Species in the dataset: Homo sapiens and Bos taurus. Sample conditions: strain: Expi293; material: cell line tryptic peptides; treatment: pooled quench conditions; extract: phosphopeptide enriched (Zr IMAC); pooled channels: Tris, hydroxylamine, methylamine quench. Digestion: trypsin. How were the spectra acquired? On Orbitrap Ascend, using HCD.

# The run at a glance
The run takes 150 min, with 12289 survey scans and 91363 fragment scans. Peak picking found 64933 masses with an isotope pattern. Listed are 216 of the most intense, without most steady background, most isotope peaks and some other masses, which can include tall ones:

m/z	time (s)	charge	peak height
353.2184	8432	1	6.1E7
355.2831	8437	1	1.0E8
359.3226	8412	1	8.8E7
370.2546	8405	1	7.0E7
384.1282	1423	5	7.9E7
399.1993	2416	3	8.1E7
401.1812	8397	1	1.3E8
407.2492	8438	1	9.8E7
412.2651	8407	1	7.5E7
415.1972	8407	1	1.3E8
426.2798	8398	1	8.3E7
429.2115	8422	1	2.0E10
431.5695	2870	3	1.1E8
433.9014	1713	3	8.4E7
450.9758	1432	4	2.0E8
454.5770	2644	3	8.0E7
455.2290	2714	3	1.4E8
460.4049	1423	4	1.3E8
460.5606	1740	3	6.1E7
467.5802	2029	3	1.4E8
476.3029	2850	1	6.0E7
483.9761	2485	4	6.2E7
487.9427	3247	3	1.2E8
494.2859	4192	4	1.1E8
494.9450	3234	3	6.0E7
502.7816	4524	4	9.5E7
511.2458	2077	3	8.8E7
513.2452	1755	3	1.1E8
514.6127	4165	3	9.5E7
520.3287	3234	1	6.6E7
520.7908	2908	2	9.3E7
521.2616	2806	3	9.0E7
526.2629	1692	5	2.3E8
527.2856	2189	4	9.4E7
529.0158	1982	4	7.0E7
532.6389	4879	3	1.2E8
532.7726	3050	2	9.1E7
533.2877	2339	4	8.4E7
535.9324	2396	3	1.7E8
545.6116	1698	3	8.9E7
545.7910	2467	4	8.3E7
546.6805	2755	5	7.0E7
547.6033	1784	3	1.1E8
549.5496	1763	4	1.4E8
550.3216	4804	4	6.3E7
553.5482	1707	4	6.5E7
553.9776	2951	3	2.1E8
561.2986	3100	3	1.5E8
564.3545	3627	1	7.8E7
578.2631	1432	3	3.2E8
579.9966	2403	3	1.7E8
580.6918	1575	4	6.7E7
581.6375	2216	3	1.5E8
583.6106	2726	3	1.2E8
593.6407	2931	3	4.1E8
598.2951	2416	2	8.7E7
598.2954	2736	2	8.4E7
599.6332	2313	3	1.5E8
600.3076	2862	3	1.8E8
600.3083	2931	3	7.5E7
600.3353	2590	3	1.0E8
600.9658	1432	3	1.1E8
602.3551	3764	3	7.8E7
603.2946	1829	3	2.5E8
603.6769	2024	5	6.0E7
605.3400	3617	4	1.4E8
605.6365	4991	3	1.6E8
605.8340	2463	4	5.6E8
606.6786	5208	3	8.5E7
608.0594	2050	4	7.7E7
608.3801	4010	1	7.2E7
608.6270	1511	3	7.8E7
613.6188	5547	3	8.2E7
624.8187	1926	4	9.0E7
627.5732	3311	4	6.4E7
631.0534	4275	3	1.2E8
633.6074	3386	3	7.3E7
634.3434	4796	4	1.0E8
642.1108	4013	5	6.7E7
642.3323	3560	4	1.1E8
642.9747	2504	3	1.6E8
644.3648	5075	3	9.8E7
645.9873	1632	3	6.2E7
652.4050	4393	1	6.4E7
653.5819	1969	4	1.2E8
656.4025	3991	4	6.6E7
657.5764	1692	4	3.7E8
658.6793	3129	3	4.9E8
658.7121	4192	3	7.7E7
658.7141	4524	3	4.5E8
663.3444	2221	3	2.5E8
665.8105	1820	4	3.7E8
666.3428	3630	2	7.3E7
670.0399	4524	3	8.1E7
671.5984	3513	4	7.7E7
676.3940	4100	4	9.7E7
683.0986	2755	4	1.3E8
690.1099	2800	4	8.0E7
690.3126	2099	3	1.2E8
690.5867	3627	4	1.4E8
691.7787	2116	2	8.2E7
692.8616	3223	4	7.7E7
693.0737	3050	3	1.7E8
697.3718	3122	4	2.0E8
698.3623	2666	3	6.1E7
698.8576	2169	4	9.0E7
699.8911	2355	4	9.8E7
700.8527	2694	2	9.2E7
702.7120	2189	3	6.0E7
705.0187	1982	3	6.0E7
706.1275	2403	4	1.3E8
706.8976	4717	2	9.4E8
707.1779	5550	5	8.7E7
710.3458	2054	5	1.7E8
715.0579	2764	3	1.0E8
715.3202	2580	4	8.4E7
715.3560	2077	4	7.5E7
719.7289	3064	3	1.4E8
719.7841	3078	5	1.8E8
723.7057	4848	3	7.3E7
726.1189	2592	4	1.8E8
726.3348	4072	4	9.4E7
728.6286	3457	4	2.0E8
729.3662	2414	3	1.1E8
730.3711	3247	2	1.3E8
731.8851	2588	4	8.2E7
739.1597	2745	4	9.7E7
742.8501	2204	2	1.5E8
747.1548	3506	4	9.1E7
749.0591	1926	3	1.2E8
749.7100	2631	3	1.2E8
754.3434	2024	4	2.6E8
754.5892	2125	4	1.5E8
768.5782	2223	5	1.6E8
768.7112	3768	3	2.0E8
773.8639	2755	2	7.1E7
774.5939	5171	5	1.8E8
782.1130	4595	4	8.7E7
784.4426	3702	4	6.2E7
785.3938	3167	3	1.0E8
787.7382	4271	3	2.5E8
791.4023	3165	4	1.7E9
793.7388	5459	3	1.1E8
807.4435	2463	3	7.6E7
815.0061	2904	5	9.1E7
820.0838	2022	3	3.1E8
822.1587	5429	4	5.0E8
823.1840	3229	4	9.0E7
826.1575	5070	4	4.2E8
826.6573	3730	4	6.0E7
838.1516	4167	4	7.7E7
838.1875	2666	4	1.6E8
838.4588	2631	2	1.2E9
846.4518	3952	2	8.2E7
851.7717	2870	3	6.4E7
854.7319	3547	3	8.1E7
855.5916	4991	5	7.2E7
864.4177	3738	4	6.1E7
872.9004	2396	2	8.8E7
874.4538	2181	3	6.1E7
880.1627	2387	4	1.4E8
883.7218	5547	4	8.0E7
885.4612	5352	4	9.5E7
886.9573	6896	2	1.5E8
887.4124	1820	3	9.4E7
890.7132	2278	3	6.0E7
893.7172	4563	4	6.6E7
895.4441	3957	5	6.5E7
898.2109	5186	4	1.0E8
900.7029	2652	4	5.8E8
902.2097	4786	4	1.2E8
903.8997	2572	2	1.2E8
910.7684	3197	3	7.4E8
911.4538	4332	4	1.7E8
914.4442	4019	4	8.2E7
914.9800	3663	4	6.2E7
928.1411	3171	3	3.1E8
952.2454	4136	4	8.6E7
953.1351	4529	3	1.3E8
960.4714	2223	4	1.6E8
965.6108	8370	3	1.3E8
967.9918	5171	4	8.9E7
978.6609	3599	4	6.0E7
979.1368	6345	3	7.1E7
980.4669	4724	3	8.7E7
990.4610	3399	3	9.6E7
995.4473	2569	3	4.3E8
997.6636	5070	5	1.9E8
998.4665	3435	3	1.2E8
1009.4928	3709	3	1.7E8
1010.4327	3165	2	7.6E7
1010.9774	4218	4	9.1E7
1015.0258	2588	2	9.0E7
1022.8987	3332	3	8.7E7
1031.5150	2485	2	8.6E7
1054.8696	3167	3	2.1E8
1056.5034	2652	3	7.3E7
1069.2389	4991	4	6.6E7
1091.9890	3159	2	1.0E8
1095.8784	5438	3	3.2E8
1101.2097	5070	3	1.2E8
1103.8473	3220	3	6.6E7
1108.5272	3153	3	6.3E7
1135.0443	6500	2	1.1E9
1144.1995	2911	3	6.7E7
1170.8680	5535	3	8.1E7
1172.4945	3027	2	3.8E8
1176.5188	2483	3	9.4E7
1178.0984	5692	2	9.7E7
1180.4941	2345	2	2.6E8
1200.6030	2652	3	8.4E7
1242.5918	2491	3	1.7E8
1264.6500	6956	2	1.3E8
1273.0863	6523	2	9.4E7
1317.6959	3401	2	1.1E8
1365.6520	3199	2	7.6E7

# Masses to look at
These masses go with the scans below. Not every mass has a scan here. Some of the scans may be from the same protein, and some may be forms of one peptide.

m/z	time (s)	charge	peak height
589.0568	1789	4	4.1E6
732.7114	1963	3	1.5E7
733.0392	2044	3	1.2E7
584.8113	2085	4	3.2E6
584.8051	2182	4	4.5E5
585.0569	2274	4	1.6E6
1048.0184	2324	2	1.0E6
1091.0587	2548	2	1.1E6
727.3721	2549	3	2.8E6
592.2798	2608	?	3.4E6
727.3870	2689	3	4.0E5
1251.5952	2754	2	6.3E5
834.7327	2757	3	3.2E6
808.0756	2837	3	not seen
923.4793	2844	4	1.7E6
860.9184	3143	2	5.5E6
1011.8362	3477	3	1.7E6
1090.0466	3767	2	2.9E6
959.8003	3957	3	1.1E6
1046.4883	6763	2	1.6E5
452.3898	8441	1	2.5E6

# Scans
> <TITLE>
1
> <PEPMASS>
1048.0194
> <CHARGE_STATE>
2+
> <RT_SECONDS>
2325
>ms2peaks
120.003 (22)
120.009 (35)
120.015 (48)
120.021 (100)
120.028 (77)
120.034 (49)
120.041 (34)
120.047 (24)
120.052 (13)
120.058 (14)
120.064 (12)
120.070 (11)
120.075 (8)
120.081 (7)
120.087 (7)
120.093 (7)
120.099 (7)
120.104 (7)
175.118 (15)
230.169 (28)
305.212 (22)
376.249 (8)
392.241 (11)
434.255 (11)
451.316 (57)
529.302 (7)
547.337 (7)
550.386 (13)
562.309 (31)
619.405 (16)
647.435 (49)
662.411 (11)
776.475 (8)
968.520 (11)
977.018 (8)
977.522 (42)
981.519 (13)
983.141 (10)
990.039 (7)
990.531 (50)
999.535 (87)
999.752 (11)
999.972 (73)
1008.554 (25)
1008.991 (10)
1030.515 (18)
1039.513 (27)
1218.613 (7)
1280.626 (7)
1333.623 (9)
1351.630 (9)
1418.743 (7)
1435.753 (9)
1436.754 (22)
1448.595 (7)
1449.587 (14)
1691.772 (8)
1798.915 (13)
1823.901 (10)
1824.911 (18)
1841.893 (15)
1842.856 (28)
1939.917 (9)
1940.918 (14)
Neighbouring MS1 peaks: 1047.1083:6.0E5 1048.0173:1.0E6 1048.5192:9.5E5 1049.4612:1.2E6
Peptide call: [TMTpro]-STS[Phospho]PSTSSEAEPVK[TMTpro]
Conf.: 80%
Next best: [TMTpro]-ST[Phospho]SPSTSSEAEPVK[TMTpro], probability 5%
What each peak is for the leading candidate: 451.316 is y1, 550.386 is y2, 647.435 is y3, 776.475 is y4, 1435.753 is y11, 392.241 is b1, 1448.595 is b11, 1418.743 is y11-17, 562.309 is b3-98, 1039.513 is precursor-17^2+, 305.212 is cleaved tag

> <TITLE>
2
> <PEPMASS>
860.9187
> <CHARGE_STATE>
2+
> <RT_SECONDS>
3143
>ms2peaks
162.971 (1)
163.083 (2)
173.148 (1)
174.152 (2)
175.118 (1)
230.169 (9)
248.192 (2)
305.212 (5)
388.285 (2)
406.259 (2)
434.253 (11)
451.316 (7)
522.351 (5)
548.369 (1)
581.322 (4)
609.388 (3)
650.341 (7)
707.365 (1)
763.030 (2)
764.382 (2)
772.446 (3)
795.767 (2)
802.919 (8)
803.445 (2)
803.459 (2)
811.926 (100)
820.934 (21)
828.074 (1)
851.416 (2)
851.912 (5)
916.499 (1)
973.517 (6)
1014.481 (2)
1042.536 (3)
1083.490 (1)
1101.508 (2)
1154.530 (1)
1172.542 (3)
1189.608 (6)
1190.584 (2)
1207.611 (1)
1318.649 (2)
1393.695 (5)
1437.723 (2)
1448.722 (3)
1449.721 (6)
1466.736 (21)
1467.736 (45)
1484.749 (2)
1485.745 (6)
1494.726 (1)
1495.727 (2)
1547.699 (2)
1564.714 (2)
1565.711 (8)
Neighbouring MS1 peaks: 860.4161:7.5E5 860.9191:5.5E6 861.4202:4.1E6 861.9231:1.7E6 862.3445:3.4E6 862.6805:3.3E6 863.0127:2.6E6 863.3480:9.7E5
Peptide call: [TMTpro]-EFS[Phospho]GGSYSAK[TMTpro]
Conf.: 99%
Next best: none found
What each peak is: 451.316 is y1, 522.351 is y2, 609.388 is y3, 772.446 is y4, 916.499 is y6, 973.517 is y7, 434.253 is b1, 581.322 is b2, 1042.536 is y8-98, 1189.608 is y9-98, 650.341 is b3-98, 707.365 is b4-98, 764.382 is b5-98, 851.416 is b6-98, 1014.481 is b7-98, 1101.508 is b8-98, 1172.542 is b9-98, 406.259 is a1, 811.926 is precursor-98^2+, 851.912 is precursor-18^2+, 305.212 is cleaved tag

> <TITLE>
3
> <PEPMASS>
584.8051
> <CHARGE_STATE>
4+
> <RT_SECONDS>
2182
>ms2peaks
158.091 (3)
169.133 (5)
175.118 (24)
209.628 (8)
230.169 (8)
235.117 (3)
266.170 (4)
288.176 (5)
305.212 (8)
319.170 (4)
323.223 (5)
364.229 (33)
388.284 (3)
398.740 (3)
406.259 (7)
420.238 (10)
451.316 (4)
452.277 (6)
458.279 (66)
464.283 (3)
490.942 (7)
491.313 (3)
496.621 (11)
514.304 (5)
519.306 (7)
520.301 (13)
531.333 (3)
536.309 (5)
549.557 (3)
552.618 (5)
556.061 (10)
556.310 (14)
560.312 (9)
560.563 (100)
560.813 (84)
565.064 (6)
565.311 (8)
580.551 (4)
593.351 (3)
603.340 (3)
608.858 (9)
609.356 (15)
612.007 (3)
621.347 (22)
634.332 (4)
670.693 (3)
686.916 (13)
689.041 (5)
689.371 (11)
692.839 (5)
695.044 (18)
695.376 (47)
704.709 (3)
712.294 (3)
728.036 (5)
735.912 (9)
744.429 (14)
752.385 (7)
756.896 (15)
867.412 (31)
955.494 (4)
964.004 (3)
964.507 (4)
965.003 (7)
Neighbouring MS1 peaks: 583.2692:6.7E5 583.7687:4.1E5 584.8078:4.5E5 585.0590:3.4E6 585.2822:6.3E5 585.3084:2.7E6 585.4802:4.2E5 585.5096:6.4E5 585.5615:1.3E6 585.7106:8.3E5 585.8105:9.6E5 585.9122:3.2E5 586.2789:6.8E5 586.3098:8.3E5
Peptide call: [TMTpro]-TNTMNGSK[TMTpro]S[Phospho]PVISRR
Conf.: 85%
Next best: none found
What each peak is: 175.118 is y1, 209.628 is y3^2+, 531.333 is y4, 266.170 is y4^2+, 364.229 is y6^2+, 490.942 is y10^3+, 406.259 is b1, 520.301 is b2, 621.347 is b3, 752.385 is b4, 158.091 is y1-17, 514.304 is y4-17, 398.740 is y7-98^2+, 686.916 is y10-98^2+, 603.340 is b3-18, 593.351 is a3, 560.312 is precursor-98^4+, 580.551 is precursor-17^4+, 305.212 is cleaved tag

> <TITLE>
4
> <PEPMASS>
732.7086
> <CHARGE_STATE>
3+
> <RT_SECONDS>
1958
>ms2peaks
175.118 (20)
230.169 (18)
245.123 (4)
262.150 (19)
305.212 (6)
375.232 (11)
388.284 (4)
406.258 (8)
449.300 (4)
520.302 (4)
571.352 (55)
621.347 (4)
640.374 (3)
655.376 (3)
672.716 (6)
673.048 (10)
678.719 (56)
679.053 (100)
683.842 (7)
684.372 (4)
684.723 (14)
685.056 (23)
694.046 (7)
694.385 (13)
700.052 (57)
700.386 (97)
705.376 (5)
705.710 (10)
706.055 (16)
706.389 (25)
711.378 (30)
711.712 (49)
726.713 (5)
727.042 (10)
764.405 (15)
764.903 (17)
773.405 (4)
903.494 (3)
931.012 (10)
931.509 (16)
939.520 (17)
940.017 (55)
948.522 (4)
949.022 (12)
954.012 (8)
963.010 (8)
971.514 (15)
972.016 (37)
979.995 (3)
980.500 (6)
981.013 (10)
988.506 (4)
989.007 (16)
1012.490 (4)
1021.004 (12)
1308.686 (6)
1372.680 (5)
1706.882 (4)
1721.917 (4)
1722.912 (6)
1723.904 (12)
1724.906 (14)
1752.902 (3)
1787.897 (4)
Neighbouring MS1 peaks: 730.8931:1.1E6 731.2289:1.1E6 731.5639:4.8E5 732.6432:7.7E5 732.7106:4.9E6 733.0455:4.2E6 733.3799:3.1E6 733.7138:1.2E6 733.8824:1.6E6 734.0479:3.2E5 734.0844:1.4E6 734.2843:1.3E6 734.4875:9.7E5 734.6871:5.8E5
Compared with scan 3, the neutral mass is about 140.09 Da lighter. The peaks in common include scan 3's b1, b2, b3 and y1.
Peptide call: [TMTpro]-TNTM[Oxidation]NGSK[TMTpro]S[Phospho]PVISR
Conf.: 95%
Next best: none found
What each peak is: 175.118 is y1, 262.150 is y2, 375.232 is y3, 571.352 is y5, 406.258 is b1, 520.302 is b2, 621.347 is b3, 245.123 is y2-17, 640.374 is y6-98, 764.405 is b9-98^2+, 1723.904 is b11-98, 700.052 is precursor-98^3+, 711.378 is precursor-64^3+, 726.713 is precursor-18^3+, 727.042 is precursor-17^3+, 305.212 is cleaved tag, 700.386 is precursor-98^3+ iso1, 711.712 is precursor-64^3+ iso1, 764.903 is b9-98^2+ iso1, 1724.906 is b11-98 iso1

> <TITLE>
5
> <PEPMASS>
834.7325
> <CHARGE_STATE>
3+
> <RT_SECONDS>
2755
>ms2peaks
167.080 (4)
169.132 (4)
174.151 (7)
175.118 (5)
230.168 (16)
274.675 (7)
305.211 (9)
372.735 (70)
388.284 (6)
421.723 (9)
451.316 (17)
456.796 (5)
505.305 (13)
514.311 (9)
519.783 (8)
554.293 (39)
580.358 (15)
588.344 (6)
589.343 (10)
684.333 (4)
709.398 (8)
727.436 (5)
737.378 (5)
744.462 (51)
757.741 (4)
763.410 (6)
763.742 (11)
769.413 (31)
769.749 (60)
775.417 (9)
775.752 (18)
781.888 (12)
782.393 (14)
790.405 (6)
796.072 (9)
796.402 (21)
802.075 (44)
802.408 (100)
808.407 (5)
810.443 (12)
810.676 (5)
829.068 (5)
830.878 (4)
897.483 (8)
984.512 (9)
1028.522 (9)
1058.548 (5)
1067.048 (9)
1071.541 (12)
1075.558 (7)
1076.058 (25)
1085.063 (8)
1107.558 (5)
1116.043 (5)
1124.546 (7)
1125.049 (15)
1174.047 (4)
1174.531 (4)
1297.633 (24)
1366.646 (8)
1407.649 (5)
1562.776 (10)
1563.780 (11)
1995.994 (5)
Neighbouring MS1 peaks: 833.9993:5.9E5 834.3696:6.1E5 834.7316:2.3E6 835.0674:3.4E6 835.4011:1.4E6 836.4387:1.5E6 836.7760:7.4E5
Peptide call: [TMTpro]-SRLT[Phospho]PVS[Phospho]PESSSTEEK[TMTpro]
Conf.: 90%
Next best: [TMTpro]-S[Phospho]RLTPVS[Phospho]PESSSTEEK[TMTpro], probability 10%
What each peak is for the leading candidate: 451.316 is y1, 580.358 is y2, 709.398 is y3, 810.443 is y4, 897.483 is y5, 984.512 is y6, 1071.541 is y7, 1297.633 is y9, 830.878 is y12^2+, 274.675 is b2^2+, 421.723 is b4^2+, 519.783 is b6^2+, 1366.646 is y10-98, 1562.776 is y12-98, 781.888 is y12-98^2+, 744.462 is b4-98, 372.735 is b4-98^2+, 554.293 is b7-98^2+, 802.075 is precursor-98^3+, 305.211 is cleaved tag, 782.393 is y12-98^2+ iso1, 802.408 is precursor-98^3+ iso1, 1563.780 is y12-98 iso1

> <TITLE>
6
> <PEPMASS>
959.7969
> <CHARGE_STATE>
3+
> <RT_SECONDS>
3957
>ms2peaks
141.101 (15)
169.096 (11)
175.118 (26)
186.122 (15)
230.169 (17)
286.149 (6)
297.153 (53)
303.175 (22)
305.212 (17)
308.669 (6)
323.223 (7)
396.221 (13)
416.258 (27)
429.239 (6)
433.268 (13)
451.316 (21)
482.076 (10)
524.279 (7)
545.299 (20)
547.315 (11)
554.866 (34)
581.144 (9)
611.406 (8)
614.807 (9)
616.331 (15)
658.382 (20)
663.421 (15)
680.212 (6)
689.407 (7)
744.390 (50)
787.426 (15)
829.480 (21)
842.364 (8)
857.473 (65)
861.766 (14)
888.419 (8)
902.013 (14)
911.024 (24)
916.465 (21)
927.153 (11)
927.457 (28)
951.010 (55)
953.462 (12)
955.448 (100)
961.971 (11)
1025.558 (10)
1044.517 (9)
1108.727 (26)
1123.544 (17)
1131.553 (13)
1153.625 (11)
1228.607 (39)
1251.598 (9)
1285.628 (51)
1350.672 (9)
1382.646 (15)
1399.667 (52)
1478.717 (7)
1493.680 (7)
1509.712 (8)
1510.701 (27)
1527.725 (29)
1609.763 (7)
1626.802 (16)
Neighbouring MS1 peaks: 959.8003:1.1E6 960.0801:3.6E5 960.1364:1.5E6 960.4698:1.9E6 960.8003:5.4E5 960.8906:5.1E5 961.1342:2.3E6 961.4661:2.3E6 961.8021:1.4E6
Peptide call: [TMTpro]-QNS[Phospho]QLPAQVQNGPSQEELEIQR
Conf.: 99%
Next best: none found
What each peak is: 175.118 is y1, 303.175 is y2, 416.258 is y3, 545.299 is y4, 658.382 is y5, 787.426 is y6, 916.465 is y7, 1044.517 is y8, 1131.553 is y9, 1228.607 is y10, 614.807 is y10^2+, 1285.628 is y11, 1399.667 is y12, 1527.725 is y13, 1626.802 is y14, 961.971 is y17^2+, 433.268 is b1, 547.315 is b2, 842.364 is b4, 955.448 is b5, 1123.544 is b7, 1251.598 is b8, 1350.672 is b9, 1478.717 is b10, 286.149 is y2-17, 1382.646 is y12-17, 1509.712 is y13-18, 1510.701 is y13-17, 1609.763 is y14-17, 953.462 is y17-17^2+, 616.331 is b3-98, 744.390 is b4-98, 857.473 is b5-98, 1025.558 is b7-98, 1153.625 is b8-98, 927.457 is a5, 141.101 is int(PA-28), 169.096 is int(PA), 297.153 is int(PAQ), 396.221 is int(PAQV), 524.279 is int(PAQVQ), 305.212 is cleaved tag

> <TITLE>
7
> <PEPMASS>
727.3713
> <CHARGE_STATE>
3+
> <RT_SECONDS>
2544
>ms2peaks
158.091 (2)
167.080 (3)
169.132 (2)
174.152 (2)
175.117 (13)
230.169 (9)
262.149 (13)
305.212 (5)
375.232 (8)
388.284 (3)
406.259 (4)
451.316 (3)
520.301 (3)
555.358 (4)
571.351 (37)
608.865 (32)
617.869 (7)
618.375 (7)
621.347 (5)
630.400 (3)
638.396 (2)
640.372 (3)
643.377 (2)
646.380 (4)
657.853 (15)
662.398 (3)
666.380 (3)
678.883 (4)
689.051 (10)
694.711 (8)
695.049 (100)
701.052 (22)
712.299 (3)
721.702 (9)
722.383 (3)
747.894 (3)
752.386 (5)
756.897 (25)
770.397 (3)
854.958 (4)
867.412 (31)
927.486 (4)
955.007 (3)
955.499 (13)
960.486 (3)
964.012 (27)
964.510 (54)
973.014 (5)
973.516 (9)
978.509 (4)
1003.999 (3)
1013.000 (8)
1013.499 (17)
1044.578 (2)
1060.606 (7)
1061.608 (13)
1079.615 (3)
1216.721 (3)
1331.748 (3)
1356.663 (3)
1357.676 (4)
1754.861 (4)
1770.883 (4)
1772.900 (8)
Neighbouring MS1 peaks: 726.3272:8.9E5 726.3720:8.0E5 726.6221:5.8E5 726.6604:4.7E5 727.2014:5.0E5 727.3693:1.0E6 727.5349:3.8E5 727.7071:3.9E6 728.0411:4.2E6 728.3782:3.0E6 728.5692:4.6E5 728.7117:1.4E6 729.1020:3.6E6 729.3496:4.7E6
Relative to scan 4, this peptide measures about 16.01 Da lighter. Shared peaks include that scan's b1, b2, b3, y1, y2, y3 and y5.
Peptide call: [TMTpro]-TNTMNGSK[TMTpro]S[Phospho]PVISR
Conf.: 80%
Next best: [TMTpro]-TNTMNGS[Phospho]K[TMTpro]SPVISR, probability 5%
What each peak is for the leading candidate: 175.117 is y1, 262.149 is y2, 375.232 is y3, 571.351 is y5, 657.853 is y9^2+, 406.259 is b1, 520.301 is b2, 621.347 is b3, 752.386 is b4, 158.091 is y1-17, 640.372 is y6-98, 1216.721 is y9-98, 608.865 is y9-98^2+, 721.702 is precursor-17^3+, 305.212 is cleaved tag

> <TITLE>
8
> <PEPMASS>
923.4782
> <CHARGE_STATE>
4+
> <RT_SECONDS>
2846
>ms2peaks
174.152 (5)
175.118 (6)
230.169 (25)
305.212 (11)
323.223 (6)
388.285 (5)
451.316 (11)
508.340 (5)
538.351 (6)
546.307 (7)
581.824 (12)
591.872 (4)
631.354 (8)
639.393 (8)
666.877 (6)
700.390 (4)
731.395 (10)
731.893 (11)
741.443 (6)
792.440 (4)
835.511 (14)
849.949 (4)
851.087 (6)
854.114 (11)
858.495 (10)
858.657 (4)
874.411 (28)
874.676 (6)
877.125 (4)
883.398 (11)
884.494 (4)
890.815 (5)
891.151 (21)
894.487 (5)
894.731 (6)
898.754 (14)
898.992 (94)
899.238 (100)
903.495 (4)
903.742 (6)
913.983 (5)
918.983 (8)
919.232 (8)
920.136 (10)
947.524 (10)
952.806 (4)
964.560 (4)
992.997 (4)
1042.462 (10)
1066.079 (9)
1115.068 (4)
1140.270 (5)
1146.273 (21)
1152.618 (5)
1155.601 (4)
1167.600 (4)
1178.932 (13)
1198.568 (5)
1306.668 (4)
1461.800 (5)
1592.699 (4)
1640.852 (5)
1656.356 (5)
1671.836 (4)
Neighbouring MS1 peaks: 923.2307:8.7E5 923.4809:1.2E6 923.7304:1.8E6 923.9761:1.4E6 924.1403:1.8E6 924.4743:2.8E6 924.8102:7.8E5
Peptide call: [TMTpro]-GSTIETEQK[TMTpro]EDK[TMTpro]GEDS[Phospho]EPVTSK[TMTpro]
Conf.: 85%
Next best: none found
What each peak is: 451.316 is y1, 538.351 is y2, 639.393 is y3, 835.511 is y5, 964.560 is y6, 792.440 is b5, 913.983 is b11^2+, 854.114 is b15^3+, 952.806 is b17^3+, 947.524 is y6-17, 1656.356 is y21-18^2+, 898.992 is precursor-98^4+, 918.983 is precursor-18^4+, 919.232 is precursor-17^4+, 305.212 is cleaved tag, 899.238 is precursor-98^4+ iso1

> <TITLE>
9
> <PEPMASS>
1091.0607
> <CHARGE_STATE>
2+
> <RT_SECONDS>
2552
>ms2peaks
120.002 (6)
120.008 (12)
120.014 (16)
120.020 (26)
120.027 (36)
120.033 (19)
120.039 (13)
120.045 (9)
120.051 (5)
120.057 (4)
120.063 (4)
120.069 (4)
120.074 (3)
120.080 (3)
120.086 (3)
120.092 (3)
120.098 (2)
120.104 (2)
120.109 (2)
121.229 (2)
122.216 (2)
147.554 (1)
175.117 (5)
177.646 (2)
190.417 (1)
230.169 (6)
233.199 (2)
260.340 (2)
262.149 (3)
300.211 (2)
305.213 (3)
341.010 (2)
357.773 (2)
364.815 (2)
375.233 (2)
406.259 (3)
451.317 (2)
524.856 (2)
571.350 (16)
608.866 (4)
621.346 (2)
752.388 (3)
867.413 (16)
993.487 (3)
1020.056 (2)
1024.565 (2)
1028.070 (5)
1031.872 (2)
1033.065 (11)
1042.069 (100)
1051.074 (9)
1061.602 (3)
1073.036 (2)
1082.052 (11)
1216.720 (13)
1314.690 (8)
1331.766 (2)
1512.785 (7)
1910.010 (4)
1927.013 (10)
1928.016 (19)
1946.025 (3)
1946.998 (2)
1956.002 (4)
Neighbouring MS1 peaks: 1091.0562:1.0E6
Against scan 4, this peptide measures about 15.00 Da lighter. Recurring here: that scan's b1, b3, y1, y2, y3 and y5.
Peptide call: [TMTpro]-TNTMN[Deamidated]GS[Phospho]K[TMTpro]SPVISR
Conf.: 90%
Next best: none found
What each peak is: 175.117 is y1, 262.149 is y2, 375.233 is y3, 571.350 is y5, 1314.690 is y9, 406.259 is b1, 621.346 is b3, 752.388 is b4, 867.413 is b5, 1216.720 is y9-98, 608.866 is y9-98^2+, 1512.785 is b9-98, 1042.069 is precursor-98^2+, 1082.052 is precursor-18^2+, 305.213 is cleaved tag

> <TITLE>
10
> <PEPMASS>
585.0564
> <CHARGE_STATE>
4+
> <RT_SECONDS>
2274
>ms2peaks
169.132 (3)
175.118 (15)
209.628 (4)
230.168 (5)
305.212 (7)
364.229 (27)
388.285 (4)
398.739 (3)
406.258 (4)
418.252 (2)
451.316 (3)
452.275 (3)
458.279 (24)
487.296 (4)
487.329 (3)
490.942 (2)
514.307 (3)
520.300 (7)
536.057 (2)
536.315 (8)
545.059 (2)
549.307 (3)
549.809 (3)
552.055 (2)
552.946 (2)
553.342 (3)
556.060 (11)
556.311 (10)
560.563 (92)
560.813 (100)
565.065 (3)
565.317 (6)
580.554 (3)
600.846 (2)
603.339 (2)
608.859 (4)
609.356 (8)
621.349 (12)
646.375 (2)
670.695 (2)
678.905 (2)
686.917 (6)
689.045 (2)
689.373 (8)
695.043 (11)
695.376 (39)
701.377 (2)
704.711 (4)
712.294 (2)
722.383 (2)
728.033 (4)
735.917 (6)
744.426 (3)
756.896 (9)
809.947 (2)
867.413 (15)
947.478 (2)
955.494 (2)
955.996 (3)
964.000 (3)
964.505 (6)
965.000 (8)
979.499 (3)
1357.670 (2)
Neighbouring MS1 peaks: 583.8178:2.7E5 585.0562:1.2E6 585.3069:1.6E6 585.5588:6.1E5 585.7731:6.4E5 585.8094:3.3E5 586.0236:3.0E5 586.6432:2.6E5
Relative to scan 3, the neutral mass is about 1.01 Da heavier. Shared peaks include that scan's b1, b2, b3, y1, y3^2+, y6^2+ and y10^3+.
Peptide call: [TMTpro]-TNTMN[Deamidated]GS[Phospho]K[TMTpro]SPVISRR
Conf.: 65%
Next best: none found
What each peak is: 175.118 is y1, 418.252 is y3, 209.628 is y3^2+, 364.229 is y6^2+, 490.942 is y10^3+, 406.258 is b1, 520.300 is b2, 621.349 is b3, 867.413 is b5, 514.307 is y4-17, 398.739 is y7-18^2+, 686.917 is y10-98^2+, 744.426 is y11-98^2+, 809.947 is y12-98^2+, 603.339 is b3-18, 756.896 is b9-98^2+, 560.563 is precursor-98^4+, 580.554 is precursor-18^4+, 553.342 is int(PVISR), 305.212 is cleaved tag, 560.813 is precursor-98^4+ iso1

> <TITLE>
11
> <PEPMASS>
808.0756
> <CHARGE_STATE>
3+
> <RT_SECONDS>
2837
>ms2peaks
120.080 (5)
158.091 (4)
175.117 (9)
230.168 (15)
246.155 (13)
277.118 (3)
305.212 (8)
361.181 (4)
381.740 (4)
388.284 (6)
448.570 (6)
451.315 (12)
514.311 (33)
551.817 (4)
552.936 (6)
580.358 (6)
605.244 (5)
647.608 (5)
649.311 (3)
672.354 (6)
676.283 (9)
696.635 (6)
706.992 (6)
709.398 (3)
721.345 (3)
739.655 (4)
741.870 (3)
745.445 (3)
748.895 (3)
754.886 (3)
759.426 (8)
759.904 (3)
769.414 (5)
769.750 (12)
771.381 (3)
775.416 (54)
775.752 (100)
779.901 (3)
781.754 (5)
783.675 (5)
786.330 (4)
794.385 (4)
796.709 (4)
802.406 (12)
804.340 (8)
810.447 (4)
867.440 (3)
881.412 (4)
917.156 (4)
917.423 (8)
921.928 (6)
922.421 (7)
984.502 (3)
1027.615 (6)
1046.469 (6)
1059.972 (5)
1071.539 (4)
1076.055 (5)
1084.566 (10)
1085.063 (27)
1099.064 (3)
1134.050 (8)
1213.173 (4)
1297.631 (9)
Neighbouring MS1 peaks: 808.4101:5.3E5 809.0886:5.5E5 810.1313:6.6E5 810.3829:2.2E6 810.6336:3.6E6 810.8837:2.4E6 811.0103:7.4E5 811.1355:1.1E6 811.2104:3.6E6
Compared with scan 5, the neutral mass is about 79.97 Da lighter. The peaks in common include that scan's y1, y2, y3, y4, y6, y7 and y9. Shifted by that mass, divided by the ion's charge: that scan's b4^2+ to 381.740.
Peptide call: [TMTpro]-SRLTPVS[Phospho]PESSSTEEK[TMTpro]
Conf.: 99%
Next best: none found
What each peak is: 451.315 is y1, 580.358 is y2, 709.398 is y3, 810.447 is y4, 984.502 is y6, 1071.539 is y7, 1297.631 is y9, 381.740 is b4^2+, 921.928 is b14^2+, 745.445 is b4-17, 1027.615 is b7-98, 514.311 is b7-98^2+, 775.416 is precursor-98^3+, 802.406 is precursor-17^3+, 305.212 is cleaved tag, 775.752 is precursor-98^3+ iso1

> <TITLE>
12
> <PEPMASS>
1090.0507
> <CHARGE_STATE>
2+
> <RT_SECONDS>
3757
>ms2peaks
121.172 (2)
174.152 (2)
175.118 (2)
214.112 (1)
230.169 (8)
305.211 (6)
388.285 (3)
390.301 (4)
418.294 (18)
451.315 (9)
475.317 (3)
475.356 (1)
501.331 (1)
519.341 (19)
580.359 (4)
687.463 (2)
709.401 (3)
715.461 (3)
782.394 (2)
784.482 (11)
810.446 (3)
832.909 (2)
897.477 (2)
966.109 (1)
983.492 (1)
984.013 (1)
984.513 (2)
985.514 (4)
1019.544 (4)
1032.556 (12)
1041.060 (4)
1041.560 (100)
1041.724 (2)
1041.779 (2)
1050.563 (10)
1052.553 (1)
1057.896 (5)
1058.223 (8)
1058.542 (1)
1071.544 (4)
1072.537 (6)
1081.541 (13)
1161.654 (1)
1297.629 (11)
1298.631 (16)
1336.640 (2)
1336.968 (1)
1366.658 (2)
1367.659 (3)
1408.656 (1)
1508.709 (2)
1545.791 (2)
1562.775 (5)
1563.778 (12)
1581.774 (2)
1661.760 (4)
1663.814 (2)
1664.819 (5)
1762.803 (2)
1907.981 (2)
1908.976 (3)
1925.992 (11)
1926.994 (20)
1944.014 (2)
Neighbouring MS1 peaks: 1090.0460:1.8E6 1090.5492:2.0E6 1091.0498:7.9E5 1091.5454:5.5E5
Relative to scan 11, the neutral mass is about 243.12 Da lighter. The peaks in common include that scan's y1, y2, y3, y4, y6, y7 and y9.
Peptide call: [TMTpro]-LTPVS[Phospho]PESSSTEEK[TMTpro]
Conf.: 99%
Next best: none found
What each peak is: 451.315 is y1, 580.359 is y2, 709.401 is y3, 810.446 is y4, 897.477 is y5, 984.513 is y6, 1071.544 is y7, 1297.629 is y9, 418.294 is b1, 519.341 is b2, 715.461 is b4, 1366.658 is y10-98, 1562.775 is y12-98, 1663.814 is y13-98, 501.331 is b2-18, 784.482 is b5-98, 390.301 is a1, 687.463 is a4, 1041.060 is precursor-98^2+, 1081.541 is precursor-17^2+, 305.211 is cleaved tag, 1298.631 is y9 iso1, 1367.659 is y10-98 iso1

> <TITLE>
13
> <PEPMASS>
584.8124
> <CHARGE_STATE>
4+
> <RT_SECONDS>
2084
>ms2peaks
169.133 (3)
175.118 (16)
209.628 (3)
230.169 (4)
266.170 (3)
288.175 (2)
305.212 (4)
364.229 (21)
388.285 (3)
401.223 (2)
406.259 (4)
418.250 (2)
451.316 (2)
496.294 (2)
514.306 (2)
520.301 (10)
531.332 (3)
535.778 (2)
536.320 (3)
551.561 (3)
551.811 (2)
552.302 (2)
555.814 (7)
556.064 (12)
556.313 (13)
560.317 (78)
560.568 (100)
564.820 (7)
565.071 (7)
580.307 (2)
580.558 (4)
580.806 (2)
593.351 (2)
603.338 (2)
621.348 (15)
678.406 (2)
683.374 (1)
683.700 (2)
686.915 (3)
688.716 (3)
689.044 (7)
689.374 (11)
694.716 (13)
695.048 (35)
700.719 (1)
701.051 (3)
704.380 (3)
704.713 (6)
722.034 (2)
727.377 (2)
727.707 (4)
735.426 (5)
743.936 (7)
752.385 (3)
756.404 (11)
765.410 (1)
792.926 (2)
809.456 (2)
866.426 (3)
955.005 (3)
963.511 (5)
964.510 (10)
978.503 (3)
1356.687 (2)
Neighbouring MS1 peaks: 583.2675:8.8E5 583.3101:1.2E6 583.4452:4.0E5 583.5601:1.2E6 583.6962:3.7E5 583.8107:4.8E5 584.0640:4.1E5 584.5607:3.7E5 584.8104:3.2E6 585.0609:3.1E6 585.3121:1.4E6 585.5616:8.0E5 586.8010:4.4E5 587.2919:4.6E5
The same precursor as scan 3, but 2 min earlier. Recurring here: that scan's b2, b3, b4, y1, y3^2+, y4, y4^2+ and y6^2+.
Peptide call: [TMTpro]-TNTMNGSK[TMTpro]S[Phospho]PVISRR
Conf.: 80%
Next best: [TMTpro]-TNTMNGS[Phospho]K[TMTpro]SPVISRR, probability 15%
What each peak is for the leading candidate: 175.118 is y1, 418.250 is y3, 209.628 is y3^2+, 531.332 is y4, 266.170 is y4^2+, 364.229 is y6^2+, 792.926 is y11^2+, 406.259 is b1, 520.301 is b2, 621.348 is b3, 752.385 is b4, 866.426 is b5, 401.223 is y3-17, 514.306 is y4-17, 686.915 is y10-98^2+, 743.936 is y11-98^2+, 809.456 is y12-98^2+, 603.338 is b3-18, 756.404 is b9-98^2+, 593.351 is a3, 560.317 is precursor-98^4+, 580.307 is precursor-18^4+, 580.558 is precursor-17^4+, 305.212 is cleaved tag, 560.568 is precursor-98^4+ iso1, 580.806 is precursor-17^4+ iso1

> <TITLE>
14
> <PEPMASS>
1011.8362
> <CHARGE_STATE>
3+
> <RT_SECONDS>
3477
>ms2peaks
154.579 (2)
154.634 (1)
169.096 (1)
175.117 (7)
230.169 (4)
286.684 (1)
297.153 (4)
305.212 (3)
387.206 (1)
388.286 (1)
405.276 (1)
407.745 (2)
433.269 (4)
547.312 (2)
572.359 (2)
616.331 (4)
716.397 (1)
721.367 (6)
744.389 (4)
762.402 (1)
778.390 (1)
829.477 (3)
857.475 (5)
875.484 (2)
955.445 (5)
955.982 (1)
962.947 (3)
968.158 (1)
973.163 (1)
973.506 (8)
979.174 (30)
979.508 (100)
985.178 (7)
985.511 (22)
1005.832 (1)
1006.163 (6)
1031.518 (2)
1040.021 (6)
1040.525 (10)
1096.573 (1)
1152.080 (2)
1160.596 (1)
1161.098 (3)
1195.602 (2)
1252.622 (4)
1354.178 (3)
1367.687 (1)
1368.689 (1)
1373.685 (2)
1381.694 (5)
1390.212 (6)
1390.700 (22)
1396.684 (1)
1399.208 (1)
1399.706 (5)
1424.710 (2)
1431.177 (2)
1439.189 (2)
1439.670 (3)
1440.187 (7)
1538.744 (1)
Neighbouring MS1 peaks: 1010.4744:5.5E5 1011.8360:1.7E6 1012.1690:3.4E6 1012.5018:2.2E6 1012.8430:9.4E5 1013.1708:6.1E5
Against scan 6, this peptide measures about 156.12 Da heavier. The peaks in common include that scan's b1, b2, b5 and y1. Moved by the same mass, divided by the ion's charge: that scan's y17^2+ to 1040.021 (y18^2+ here).
Peptide call: [TMTpro]-QNS[Phospho]QLPAQVQNGPSQEELEIQRR
Conf.: 99%
Next best: none found
What each peak is: 175.117 is y1, 572.359 is y4, 286.684 is y4^2+, 407.745 is y6^2+, 721.367 is y12^2+, 778.390 is y13^2+, 955.982 is y16^2+, 1040.021 is y18^2+, 1096.573 is y19^2+, 1160.596 is y20^2+, 433.269 is b1, 547.312 is b2, 955.445 is b5, 1367.687 is y11-17, 1424.710 is y12-17, 1538.744 is y13-17, 1031.518 is y18-17^2+, 1152.080 is y20-17^2+, 616.331 is b3-98, 744.389 is b4-98, 857.475 is b5-98, 405.276 is a1, 979.174 is precursor-98^3+, 1005.832 is precursor-18^3+, 1006.163 is precursor-17^3+, 297.153 is int(PAQ), 305.212 is cleaved tag, 979.508 is precursor-98^3+ iso1, 1040.525 is y18^2+ iso1, 1161.098 is y20^2+ iso1, 1368.689 is y11-17 iso1

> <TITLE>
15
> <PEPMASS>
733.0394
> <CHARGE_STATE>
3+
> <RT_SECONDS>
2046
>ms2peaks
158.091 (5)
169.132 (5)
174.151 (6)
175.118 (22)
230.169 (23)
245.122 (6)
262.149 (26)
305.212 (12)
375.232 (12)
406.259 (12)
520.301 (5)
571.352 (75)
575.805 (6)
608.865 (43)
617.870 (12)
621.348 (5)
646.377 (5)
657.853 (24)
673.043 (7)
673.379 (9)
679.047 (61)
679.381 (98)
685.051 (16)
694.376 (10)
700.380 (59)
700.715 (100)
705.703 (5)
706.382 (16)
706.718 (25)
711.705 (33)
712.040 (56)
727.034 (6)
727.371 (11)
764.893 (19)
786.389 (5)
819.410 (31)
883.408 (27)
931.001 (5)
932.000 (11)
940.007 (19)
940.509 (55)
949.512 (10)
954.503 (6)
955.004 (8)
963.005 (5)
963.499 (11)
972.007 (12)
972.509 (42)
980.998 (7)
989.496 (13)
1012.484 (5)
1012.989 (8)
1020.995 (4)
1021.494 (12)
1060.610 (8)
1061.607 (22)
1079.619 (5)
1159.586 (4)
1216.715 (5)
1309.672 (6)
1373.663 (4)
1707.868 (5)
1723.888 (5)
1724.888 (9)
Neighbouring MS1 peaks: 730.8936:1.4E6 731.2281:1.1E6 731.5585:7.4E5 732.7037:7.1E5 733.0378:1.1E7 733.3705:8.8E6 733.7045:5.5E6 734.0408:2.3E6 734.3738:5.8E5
Compared with scan 4, this peptide measures about 0.99 Da heavier. Shared peaks include scan 4's b1, b2, b3, y1, y2, y3 and y5.
Peptide call: [TMTpro]-TNTM[Oxidation]N[Deamidated]GS[Phospho]K[TMTpro]SPVISR
Conf.: 90%
Next best: none found
What each peak is: 175.118 is y1, 262.149 is y2, 375.232 is y3, 571.352 is y5, 657.853 is y9^2+, 406.259 is b1, 520.301 is b2, 621.348 is b3, 883.408 is b5, 158.091 is y1-17, 245.122 is y2-17, 1216.715 is y9-98, 608.865 is y9-98^2+, 819.410 is b5-64, 764.893 is b9-98^2+, 1724.888 is b11-98, 963.005 is b13-98^2+, 700.380 is precursor-98^3+, 711.705 is precursor-64^3+, 727.034 is precursor-18^3+, 305.212 is cleaved tag, 700.715 is precursor-98^3+ iso1, 712.040 is precursor-64^3+ iso1, 727.371 is precursor-18^3+ iso1, 963.499 is b13-98^2+ iso1

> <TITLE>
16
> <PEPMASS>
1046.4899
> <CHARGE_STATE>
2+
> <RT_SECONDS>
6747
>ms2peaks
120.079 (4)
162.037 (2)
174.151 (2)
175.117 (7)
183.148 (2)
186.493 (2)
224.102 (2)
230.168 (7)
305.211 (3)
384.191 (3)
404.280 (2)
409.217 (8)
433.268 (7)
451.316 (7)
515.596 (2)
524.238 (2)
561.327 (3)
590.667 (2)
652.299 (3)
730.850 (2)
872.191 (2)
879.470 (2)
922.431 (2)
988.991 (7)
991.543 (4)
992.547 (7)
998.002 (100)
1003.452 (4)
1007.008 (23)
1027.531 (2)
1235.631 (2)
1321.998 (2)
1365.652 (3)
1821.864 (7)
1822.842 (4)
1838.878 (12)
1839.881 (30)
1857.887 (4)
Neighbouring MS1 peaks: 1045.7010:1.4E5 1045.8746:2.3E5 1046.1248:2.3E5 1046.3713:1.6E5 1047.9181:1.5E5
Peptide call: [TMTpro]-QQS[Phospho]EEDLLLQDFSR
Conf.: 99%
Next best: none found
What each peak is: 175.117 is y1, 409.217 is y3, 524.238 is y4, 652.299 is y5, 991.543 is y8, 1235.631 is y10, 433.268 is b1, 561.327 is b2, 1003.452 is b6-98, 120.079 is immonium F, 305.211 is cleaved tag

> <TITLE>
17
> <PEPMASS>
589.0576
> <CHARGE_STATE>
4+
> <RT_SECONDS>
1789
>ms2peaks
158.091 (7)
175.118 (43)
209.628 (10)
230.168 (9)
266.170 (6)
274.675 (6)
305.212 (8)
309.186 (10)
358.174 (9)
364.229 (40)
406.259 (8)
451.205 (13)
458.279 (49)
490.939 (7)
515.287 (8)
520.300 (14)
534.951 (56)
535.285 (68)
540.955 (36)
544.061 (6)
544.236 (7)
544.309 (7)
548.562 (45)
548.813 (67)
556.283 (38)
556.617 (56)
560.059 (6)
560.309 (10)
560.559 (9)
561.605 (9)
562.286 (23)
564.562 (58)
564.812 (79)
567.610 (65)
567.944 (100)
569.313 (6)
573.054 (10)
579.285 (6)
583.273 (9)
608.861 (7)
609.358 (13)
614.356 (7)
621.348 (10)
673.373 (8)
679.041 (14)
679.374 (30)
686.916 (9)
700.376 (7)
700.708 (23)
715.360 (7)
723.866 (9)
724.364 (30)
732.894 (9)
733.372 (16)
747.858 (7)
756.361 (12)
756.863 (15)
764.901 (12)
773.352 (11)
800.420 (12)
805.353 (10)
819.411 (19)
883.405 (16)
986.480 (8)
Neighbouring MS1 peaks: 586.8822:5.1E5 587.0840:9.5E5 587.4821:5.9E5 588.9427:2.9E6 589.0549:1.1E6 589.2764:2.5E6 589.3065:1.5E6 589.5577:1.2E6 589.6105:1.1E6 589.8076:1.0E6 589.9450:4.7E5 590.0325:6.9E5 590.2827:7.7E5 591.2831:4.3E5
Relative to scan 15, the neutral mass is about 156.10 Da heavier. Shared peaks include that scan's b1, b2, b3, b5 and y1.
Peptide call: [TMTpro]-TNTM[Oxidation]N[Deamidated]GS[Phospho]K[TMTpro]SPVISRR
Conf.: 55%
Next best: [TMTpro]-TNTM[Oxidation]NGSK[TMTpro]S[Phospho]PVISRR isolated at M+1, probability 15%
What each peak is for the leading candidate: 175.118 is y1, 209.628 is y3^2+, 266.170 is y4^2+, 364.229 is y6^2+, 490.939 is y10^3+, 406.259 is b1, 520.300 is b2, 621.348 is b3, 883.405 is b5, 158.091 is y1-17, 686.916 is y10-98^2+, 819.411 is b5-64, 764.901 is b9-98^2+, 564.562 is precursor-98^4+, 573.054 is precursor-64^4+, 305.212 is cleaved tag, 564.812 is precursor-98^4+ iso1

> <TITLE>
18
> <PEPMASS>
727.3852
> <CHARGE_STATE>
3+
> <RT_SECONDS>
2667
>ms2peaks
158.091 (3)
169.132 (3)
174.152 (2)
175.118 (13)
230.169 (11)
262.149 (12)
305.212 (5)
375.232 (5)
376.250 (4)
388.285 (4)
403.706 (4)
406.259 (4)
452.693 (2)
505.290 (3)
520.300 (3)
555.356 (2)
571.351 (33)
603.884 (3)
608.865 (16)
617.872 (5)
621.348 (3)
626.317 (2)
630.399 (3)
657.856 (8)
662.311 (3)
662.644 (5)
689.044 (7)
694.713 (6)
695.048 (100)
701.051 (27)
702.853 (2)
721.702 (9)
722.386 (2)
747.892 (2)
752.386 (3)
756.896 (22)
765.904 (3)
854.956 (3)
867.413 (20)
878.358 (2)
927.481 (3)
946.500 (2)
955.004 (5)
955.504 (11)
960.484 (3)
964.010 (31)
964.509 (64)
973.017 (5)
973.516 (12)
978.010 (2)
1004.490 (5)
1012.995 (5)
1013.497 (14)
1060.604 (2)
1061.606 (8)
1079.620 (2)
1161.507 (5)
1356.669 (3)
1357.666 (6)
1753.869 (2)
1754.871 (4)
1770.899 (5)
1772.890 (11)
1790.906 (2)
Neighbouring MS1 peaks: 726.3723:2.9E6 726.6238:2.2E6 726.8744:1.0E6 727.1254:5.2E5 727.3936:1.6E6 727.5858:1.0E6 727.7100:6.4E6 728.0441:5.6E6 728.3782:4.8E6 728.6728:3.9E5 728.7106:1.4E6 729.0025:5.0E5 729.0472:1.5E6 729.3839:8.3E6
Against scan 9, the neutral mass is about 0.97 Da lighter. The peaks in common include scan 9's b1, b3, b4, y1, y2, y3 and y5.
Peptide call: [TMTpro]-TNTMNGSK[TMTpro]S[Phospho]PVISR
Conf.: 70%
Next best: [TMTpro]-TNTMNGS[Phospho]K[TMTpro]SPVISR, probability 25%
What each peak is for the leading candidate: 175.118 is y1, 262.149 is y2, 375.232 is y3, 571.351 is y5, 657.856 is y9^2+, 406.259 is b1, 520.300 is b2, 621.348 is b3, 752.386 is b4, 158.091 is y1-17, 608.865 is y9-98^2+, 694.713 is precursor-98^3+, 721.702 is precursor-17^3+, 305.212 is cleaved tag

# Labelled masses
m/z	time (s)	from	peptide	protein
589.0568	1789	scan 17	[TMTpro]-TNTM[Oxidation]N[Deamidated]GS[Phospho]K[TMTpro]SPVISRR (uncertain)	ENAH, if the peptide is right
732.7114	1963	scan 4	[TMTpro]-TNTM[Oxidation]NGSK[TMTpro]S[Phospho]PVISR	ENAH
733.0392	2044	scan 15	[TMTpro]-TNTM[Oxidation]N[Deamidated]GS[Phospho]K[TMTpro]SPVISR	ENAH
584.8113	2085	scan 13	[TMTpro]-TNTMNGSK[TMTpro]S[Phospho]PVISRR (site uncertain)	ENAH
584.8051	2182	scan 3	[TMTpro]-TNTMNGSK[TMTpro]S[Phospho]PVISRR	ENAH
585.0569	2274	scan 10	[TMTpro]-TNTMN[Deamidated]GS[Phospho]K[TMTpro]SPVISRR (uncertain)	ENAH, if the peptide is right
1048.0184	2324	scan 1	[TMTpro]-STS[Phospho]PSTSSEAEPVK[TMTpro] (site uncertain)	CDC42BPA (or a close relative)
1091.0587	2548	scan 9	[TMTpro]-TNTMN[Deamidated]GS[Phospho]K[TMTpro]SPVISR	ENAH
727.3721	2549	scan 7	[TMTpro]-TNTMNGSK[TMTpro]S[Phospho]PVISR (site uncertain)	ENAH
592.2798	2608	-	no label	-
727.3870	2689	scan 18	[TMTpro]-TNTMNGSK[TMTpro]S[Phospho]PVISR (site uncertain)	ENAH
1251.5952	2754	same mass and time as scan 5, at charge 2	[TMTpro]-SRLT[Phospho]PVS[Phospho]PESSSTEEK[TMTpro] (site uncertain)	SQSTM1
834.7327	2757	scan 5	[TMTpro]-SRLT[Phospho]PVS[Phospho]PESSSTEEK[TMTpro] (site uncertain)	SQSTM1
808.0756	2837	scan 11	[TMTpro]-SRLTPVS[Phospho]PESSSTEEK[TMTpro]	SQSTM1
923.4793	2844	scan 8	[TMTpro]-GSTIETEQK[TMTpro]EDK[TMTpro]GEDS[Phospho]EPVTSK[TMTpro]	ENAH
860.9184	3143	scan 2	[TMTpro]-EFS[Phospho]GGSYSAK[TMTpro]	CDC42BPA (or a close relative)
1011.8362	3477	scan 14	[TMTpro]-QNS[Phospho]QLPAQVQNGPSQEELEIQRR	ENAH
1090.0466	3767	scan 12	[TMTpro]-LTPVS[Phospho]PESSSTEEK[TMTpro]	SQSTM1
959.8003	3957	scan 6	[TMTpro]-QNS[Phospho]QLPAQVQNGPSQEELEIQR	ENAH
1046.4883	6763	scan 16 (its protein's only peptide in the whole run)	[TMTpro]-QQS[Phospho]EEDLLLQDFSR	SSR3 (rests on one peptide)
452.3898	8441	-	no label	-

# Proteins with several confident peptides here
- Scans 1 and 2: 2 peptides of Isoform 2 of Serine/threonine-protein kinase MRCK alpha (CDC42BPA, Q5VT25-2). These scans cover residues 990-1003 and 1671-1680 of its 1754 residues. Each could also come from a close relative.
- Scans 3, 4, 6, 7, 8, 9, 13, 14, 15 and 18: 5 peptides of Protein enabled homolog (ENAH, Q8N8S7). These scans cover residues 123-145, 462-483 and 500-514 of its 591 residues. Scans 10 and 17 may belong here too.
- Scans 5, 11 and 12: 2 peptides of Sequestosome-1 (SQSTM1, Q13501). These scans cover residues 266-281 of its 440 residues.